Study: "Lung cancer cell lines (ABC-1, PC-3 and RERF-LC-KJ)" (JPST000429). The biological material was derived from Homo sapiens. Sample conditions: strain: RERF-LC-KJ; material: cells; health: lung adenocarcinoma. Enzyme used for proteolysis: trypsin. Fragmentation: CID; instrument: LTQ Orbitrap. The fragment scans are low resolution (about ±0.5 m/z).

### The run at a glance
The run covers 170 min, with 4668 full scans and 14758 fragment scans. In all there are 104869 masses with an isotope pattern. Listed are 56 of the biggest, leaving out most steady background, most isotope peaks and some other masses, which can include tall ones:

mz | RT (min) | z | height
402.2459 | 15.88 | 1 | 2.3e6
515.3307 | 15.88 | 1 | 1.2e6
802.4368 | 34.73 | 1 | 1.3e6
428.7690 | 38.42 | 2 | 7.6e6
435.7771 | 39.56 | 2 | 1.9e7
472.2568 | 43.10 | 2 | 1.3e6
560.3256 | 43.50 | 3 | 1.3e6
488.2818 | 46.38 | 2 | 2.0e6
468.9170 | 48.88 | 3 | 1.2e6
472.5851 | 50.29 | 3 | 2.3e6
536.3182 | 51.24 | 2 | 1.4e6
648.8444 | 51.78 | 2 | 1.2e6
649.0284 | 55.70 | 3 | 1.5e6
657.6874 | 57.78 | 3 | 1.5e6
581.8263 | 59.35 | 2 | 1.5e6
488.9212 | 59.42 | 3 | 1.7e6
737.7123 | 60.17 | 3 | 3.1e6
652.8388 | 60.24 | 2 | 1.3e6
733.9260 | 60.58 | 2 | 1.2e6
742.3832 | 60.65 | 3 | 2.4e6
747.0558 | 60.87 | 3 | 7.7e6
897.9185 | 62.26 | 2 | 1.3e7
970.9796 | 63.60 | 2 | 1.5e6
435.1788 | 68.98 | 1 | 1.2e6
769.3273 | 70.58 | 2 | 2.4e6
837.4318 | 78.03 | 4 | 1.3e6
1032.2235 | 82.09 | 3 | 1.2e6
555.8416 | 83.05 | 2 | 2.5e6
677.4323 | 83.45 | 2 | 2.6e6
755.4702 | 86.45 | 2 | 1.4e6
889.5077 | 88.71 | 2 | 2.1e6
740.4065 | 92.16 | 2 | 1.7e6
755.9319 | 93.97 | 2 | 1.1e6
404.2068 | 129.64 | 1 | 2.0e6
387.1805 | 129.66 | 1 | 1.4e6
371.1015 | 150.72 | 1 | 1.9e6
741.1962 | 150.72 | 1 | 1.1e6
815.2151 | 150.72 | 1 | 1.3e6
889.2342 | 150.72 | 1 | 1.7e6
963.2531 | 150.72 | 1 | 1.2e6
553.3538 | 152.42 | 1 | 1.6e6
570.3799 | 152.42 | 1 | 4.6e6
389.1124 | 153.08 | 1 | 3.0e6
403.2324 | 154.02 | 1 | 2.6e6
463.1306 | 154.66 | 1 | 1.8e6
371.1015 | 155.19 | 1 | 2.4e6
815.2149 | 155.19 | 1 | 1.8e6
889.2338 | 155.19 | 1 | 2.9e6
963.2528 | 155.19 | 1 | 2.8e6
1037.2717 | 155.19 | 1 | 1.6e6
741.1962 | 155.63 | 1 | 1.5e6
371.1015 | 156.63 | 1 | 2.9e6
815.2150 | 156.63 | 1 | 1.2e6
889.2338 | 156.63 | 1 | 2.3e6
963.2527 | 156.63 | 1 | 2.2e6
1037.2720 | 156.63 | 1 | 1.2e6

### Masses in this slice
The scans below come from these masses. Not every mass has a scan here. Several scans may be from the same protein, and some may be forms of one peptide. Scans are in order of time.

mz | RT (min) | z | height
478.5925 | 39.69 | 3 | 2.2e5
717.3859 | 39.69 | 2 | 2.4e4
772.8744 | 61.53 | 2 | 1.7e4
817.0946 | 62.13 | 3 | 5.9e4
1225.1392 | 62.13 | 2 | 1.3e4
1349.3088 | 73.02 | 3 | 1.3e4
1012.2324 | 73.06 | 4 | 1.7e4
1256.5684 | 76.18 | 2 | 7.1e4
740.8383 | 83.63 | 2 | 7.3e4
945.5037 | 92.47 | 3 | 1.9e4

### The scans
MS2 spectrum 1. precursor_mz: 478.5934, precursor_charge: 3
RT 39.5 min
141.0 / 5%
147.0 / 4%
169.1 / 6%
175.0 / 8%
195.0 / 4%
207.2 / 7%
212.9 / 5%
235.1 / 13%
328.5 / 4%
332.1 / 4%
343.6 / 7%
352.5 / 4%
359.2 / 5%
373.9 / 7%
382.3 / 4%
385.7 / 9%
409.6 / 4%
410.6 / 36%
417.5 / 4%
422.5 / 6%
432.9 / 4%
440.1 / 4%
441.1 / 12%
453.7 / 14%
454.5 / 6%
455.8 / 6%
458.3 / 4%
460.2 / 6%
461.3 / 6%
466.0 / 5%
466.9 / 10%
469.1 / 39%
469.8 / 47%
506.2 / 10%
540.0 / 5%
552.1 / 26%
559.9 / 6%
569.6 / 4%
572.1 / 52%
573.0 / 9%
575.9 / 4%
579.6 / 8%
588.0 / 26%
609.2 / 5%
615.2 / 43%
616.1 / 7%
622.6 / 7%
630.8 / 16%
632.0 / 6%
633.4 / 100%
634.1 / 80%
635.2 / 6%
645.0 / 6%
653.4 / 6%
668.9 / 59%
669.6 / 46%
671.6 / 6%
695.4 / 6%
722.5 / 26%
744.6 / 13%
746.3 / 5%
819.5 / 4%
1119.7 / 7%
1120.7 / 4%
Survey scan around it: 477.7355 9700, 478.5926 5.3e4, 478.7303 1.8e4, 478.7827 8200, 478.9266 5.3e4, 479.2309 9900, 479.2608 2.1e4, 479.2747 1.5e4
Shortlist:
1) PADAFIGFGGNVIR, firm
From: Phosphoserine phosphatase (PSPH, P78330)
Peak identities: y12²⁺ (633.4); y13²⁺ (668.9); y6 or b6 (615.2); y8²⁺ or b8²⁺ (410.6); b13²⁺ (630.8); y9²⁺ or b10²⁺ (466.9); y1 (175.0); b2 (169.1); a2 (141.0); y11²⁺ (575.9)

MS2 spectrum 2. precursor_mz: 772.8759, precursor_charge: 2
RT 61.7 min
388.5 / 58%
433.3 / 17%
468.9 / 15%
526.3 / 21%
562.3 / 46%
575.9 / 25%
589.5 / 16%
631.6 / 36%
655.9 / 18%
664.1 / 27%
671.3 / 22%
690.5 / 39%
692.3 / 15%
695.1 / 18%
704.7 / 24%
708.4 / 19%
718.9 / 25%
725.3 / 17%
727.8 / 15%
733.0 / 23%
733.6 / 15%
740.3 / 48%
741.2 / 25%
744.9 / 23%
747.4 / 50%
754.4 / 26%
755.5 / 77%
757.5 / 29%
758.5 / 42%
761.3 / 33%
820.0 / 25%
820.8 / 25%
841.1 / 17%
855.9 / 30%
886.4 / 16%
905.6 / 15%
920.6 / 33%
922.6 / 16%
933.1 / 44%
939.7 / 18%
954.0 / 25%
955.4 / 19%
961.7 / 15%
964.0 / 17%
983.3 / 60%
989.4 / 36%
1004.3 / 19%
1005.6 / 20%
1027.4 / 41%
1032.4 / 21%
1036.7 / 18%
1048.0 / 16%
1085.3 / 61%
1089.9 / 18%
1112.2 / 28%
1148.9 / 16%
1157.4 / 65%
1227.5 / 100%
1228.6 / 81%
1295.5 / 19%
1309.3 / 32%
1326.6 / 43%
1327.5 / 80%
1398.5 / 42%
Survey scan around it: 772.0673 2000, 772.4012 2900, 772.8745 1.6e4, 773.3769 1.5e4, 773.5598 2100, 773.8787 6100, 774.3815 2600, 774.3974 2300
Shortlist:
1) FAVDEYSDMVAVAK, firm
From: Ras GTPase-activating-like protein IQGAP3 (IQGAP3, Q86VI3)
Peak identities: y11 (1227.5); y11 13C (1228.6); b12 (1327.5); b10 (1157.4); y9 (983.3); y4 (388.5); b5 (562.3); y12 (1326.6); b13 (1398.5); y10 (1112.2); b4 (433.3); b6 (725.3)

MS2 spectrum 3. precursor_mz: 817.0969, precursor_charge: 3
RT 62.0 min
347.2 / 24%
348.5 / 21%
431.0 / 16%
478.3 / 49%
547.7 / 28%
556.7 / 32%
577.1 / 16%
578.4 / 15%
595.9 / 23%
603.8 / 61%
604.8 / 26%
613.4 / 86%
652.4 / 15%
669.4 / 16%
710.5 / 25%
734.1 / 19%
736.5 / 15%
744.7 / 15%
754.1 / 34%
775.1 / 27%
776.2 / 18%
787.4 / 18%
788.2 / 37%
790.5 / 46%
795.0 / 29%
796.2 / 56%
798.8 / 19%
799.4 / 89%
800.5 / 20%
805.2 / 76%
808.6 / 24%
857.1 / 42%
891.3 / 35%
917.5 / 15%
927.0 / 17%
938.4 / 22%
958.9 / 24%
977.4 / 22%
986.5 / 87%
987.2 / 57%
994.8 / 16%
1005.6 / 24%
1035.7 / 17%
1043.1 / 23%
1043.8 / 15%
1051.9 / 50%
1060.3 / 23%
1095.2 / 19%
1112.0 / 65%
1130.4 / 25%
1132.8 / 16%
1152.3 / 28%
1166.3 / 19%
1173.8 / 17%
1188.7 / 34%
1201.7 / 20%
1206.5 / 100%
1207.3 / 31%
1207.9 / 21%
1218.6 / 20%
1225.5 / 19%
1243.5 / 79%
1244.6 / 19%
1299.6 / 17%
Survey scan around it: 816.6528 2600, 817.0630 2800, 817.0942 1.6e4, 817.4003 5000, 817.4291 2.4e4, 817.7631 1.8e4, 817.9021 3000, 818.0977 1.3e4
Shortlist:
1) ATSGPAIASTATTLPTTTSQLMAEK, good
From: Uncharacterized protein C6orf132 (C6orf132, Q5T0Z8)
Peak identities: y11 (1206.5); b21²⁺ (986.5); b14-H2O²⁺ (613.4); b14 (1243.5); y11²⁺ (603.8); b22²⁺ (1051.9); y4 (478.3); b10 or b19-H2O²⁺ (857.1); y17²⁺ (891.3); b13-H2O²⁺ (556.7); b24²⁺ (1152.3); b13 (1130.4); y3 (347.2); b22-H2O²⁺ (1043.1); b21-H2O²⁺ (977.4); b14 13C (1244.6); b8 (669.4); y18-H2O²⁺ (917.5)

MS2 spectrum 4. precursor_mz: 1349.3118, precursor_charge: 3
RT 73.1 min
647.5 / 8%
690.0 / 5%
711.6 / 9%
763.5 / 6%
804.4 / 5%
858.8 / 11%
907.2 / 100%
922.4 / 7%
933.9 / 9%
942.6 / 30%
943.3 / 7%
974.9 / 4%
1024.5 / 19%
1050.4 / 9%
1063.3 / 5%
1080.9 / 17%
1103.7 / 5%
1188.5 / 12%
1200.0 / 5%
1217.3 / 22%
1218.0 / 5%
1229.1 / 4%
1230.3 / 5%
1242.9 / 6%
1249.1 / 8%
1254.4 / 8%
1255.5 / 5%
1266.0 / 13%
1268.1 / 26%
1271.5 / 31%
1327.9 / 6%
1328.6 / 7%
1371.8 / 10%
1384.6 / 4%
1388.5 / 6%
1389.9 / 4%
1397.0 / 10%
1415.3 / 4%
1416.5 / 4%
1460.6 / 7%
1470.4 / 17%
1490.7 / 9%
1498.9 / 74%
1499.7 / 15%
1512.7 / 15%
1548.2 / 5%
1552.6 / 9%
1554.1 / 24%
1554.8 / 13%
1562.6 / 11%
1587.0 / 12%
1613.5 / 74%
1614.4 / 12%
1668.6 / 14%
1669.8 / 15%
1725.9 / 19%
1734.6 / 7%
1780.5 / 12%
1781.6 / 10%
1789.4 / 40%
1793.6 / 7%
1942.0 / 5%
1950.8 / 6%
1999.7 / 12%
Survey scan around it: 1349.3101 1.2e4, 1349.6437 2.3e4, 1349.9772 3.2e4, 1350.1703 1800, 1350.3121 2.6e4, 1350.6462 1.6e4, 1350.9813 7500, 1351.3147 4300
Shortlist:
1) AYSQEEITQGFEETGDTLYAPYSTHFQLQNQPPQK, firm
From: Retinoic acid-induced protein 3 (GPRC5A, Q8NFJ5)
Peak identities: y15²⁺ (907.2); y26²⁺ (1498.9); y28²⁺ (1613.5); b31²⁺ (1789.4); y33³⁺ (1271.5); y16²⁺ (942.6); y22²⁺ (1268.1); y21²⁺ (1217.3); y17²⁺ (1024.5); y25²⁺ (1470.4); y18²⁺ (1080.9); b13 (1512.7); b29²⁺ (1668.6); b31-H2O²⁺ (1780.5); b18 (1999.7); y20²⁺ (1188.5); y27²⁺ (1562.6); y24²⁺ (1397.0); y6 (711.6); y13 (1552.6); b9 (1050.4); b11 (1254.4); b8 (922.4); y30²⁺ (1734.6); b34²⁺ (1950.8); b7-NH3 (804.4); b11 13C (1255.5)

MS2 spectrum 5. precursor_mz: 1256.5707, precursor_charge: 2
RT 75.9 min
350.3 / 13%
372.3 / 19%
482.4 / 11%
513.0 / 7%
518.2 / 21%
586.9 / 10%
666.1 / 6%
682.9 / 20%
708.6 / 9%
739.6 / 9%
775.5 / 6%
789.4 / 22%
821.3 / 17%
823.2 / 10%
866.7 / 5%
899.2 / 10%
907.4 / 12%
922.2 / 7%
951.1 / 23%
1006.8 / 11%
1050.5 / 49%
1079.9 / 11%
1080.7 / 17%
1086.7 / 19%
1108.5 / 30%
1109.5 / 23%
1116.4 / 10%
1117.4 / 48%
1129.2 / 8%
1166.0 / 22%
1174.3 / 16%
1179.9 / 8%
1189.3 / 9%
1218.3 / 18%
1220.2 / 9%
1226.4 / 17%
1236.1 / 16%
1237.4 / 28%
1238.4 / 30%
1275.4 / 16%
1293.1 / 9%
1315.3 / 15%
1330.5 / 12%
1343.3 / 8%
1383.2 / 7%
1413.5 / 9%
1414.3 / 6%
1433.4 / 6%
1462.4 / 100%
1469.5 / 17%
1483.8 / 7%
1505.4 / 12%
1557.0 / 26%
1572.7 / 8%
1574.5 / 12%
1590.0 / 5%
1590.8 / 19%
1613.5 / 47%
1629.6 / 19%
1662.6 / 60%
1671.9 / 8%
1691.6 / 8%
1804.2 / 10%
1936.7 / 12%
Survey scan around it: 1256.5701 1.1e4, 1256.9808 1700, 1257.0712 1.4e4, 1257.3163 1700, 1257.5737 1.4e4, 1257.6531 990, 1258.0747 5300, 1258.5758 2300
Shortlist:
1) AYSQEEITQGFEETGDTLYAPY, fair
From: Retinoic acid-induced protein 3 (GPRC5A, Q8NFJ5), if the peptide is right
Peak identities: y13 (1462.4); b9 (1050.5); b14 (1613.5); b11-NH3 (1237.4); y14 (1590.8); b7 (821.3); y3 (350.3); y8 (899.2); y15 (1691.6); b8 (922.2); y4 (513.0)

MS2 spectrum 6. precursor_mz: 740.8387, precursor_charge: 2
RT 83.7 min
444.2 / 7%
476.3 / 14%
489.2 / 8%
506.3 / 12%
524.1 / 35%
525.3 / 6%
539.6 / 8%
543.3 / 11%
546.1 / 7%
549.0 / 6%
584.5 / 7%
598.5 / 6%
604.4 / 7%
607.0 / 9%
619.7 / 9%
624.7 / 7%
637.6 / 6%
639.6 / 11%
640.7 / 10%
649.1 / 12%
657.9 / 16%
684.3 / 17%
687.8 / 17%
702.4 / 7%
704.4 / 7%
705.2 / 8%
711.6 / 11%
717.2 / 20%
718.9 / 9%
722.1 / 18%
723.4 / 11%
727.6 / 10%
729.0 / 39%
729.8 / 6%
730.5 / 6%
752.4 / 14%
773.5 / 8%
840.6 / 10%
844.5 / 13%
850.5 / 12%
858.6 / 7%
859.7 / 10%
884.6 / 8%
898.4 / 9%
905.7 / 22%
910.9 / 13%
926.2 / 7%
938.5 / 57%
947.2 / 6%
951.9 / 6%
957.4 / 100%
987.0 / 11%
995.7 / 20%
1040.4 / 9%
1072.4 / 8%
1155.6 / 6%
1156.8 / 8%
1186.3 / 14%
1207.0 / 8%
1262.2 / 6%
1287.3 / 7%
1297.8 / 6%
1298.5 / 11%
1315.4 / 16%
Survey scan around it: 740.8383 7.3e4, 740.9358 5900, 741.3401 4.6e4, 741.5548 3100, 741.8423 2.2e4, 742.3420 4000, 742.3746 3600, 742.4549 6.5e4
Shortlist:
1) ALSGDVWDIDNEF, firm
From: Transferrin receptor protein 1 (TFRC, P02786)
Peak identities: b9 (957.4); y7 (938.5); b7 (729.0); y4 (524.1); b12 (1315.4); y6 (752.4); b11 (1186.3); b12-NH3 (1298.5); b6 (543.3); b10 (1072.4); b5 (444.2)

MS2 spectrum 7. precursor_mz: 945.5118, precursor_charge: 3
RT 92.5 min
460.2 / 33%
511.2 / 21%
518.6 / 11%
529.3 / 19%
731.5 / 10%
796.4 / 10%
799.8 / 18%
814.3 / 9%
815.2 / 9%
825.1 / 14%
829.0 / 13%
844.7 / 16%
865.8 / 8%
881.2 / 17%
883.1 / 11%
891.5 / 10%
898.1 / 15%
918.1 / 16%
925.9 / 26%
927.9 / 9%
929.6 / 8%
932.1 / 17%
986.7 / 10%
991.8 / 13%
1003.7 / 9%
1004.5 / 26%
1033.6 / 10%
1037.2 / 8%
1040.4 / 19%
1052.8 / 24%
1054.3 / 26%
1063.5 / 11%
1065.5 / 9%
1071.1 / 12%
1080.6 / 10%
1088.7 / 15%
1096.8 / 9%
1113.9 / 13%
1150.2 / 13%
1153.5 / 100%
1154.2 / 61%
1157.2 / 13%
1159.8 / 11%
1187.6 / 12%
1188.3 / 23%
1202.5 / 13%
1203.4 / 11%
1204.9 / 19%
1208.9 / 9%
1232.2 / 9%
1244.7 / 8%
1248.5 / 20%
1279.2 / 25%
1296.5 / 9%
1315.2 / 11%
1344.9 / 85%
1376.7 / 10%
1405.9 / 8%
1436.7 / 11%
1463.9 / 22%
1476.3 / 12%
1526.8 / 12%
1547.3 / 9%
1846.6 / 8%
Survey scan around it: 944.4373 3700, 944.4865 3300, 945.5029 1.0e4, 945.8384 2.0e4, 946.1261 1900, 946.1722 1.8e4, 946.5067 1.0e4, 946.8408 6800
Shortlist:
1) TVTQVPSDPDPPAPLAEGAFLAEASLLK, good
From: Zinc finger protein 687 (ZNF687, Q8N1G0)
Peak identities: y23²⁺ (1153.5); b27²⁺ (1344.9); y4 (460.2); y20²⁺ (1004.5); b26-H2O²⁺ (1279.2); b21²⁺ or y21-H2O²⁺ (1052.8); b24²⁺ (1188.3); b5-H2O (511.2); y12 (1248.5); b5 (529.3); b10 (1040.4); y18²⁺ (898.1); y9 (991.8); y7 (731.5)

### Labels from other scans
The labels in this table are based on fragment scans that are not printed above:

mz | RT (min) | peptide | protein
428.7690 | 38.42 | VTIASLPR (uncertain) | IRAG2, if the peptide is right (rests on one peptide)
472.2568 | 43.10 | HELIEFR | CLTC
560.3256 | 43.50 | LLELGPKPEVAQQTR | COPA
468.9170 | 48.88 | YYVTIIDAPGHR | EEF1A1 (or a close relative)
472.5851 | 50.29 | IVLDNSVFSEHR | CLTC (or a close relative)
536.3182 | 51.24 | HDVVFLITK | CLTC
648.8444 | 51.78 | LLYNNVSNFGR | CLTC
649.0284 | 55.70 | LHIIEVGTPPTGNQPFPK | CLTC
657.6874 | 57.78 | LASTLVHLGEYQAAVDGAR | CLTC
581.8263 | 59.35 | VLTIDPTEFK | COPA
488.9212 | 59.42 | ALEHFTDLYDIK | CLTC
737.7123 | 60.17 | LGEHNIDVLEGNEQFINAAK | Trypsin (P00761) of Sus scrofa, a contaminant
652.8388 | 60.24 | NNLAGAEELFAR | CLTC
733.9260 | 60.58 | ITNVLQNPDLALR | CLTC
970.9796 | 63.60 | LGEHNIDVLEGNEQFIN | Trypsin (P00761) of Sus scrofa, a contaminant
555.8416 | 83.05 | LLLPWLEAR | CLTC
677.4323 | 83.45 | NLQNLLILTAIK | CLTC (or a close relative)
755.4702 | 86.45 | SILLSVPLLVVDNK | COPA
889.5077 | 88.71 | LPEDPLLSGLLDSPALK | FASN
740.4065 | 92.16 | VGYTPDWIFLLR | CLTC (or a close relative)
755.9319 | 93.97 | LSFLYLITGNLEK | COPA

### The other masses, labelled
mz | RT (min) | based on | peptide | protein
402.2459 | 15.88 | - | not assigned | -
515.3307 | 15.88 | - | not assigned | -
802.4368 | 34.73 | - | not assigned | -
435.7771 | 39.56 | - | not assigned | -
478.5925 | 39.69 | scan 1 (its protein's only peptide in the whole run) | PADAFIGFGGNVIR | PSPH (rests on one peptide)
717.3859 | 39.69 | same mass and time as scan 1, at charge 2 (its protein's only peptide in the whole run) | PADAFIGFGGNVIR | PSPH (rests on one peptide)
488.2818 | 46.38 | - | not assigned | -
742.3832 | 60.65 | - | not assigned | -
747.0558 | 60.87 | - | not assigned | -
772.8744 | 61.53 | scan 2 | FAVDEYSDMVAVAK | IQGAP3
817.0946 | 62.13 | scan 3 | ATSGPAIASTATTLPTTTSQLMAEK | C6orf132
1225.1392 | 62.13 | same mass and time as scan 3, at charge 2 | ATSGPAIASTATTLPTTTSQLMAEK | C6orf132
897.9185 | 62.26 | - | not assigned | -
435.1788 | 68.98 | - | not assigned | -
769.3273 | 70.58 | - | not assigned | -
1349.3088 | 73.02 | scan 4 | AYSQEEITQGFEETGDTLYAPYSTHFQLQNQPPQK | GPRC5A
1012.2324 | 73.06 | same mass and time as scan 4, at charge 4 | AYSQEEITQGFEETGDTLYAPYSTHFQLQNQPPQK | GPRC5A
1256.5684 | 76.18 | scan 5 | AYSQEEITQGFEETGDTLYAPY (uncertain) | GPRC5A, if the peptide is right
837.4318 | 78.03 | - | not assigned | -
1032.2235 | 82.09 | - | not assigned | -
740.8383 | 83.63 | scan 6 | ALSGDVWDIDNEF | TFRC
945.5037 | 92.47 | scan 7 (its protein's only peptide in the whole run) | TVTQVPSDPDPPAPLAEGAFLAEASLLK | ZNF687 (rests on one peptide)
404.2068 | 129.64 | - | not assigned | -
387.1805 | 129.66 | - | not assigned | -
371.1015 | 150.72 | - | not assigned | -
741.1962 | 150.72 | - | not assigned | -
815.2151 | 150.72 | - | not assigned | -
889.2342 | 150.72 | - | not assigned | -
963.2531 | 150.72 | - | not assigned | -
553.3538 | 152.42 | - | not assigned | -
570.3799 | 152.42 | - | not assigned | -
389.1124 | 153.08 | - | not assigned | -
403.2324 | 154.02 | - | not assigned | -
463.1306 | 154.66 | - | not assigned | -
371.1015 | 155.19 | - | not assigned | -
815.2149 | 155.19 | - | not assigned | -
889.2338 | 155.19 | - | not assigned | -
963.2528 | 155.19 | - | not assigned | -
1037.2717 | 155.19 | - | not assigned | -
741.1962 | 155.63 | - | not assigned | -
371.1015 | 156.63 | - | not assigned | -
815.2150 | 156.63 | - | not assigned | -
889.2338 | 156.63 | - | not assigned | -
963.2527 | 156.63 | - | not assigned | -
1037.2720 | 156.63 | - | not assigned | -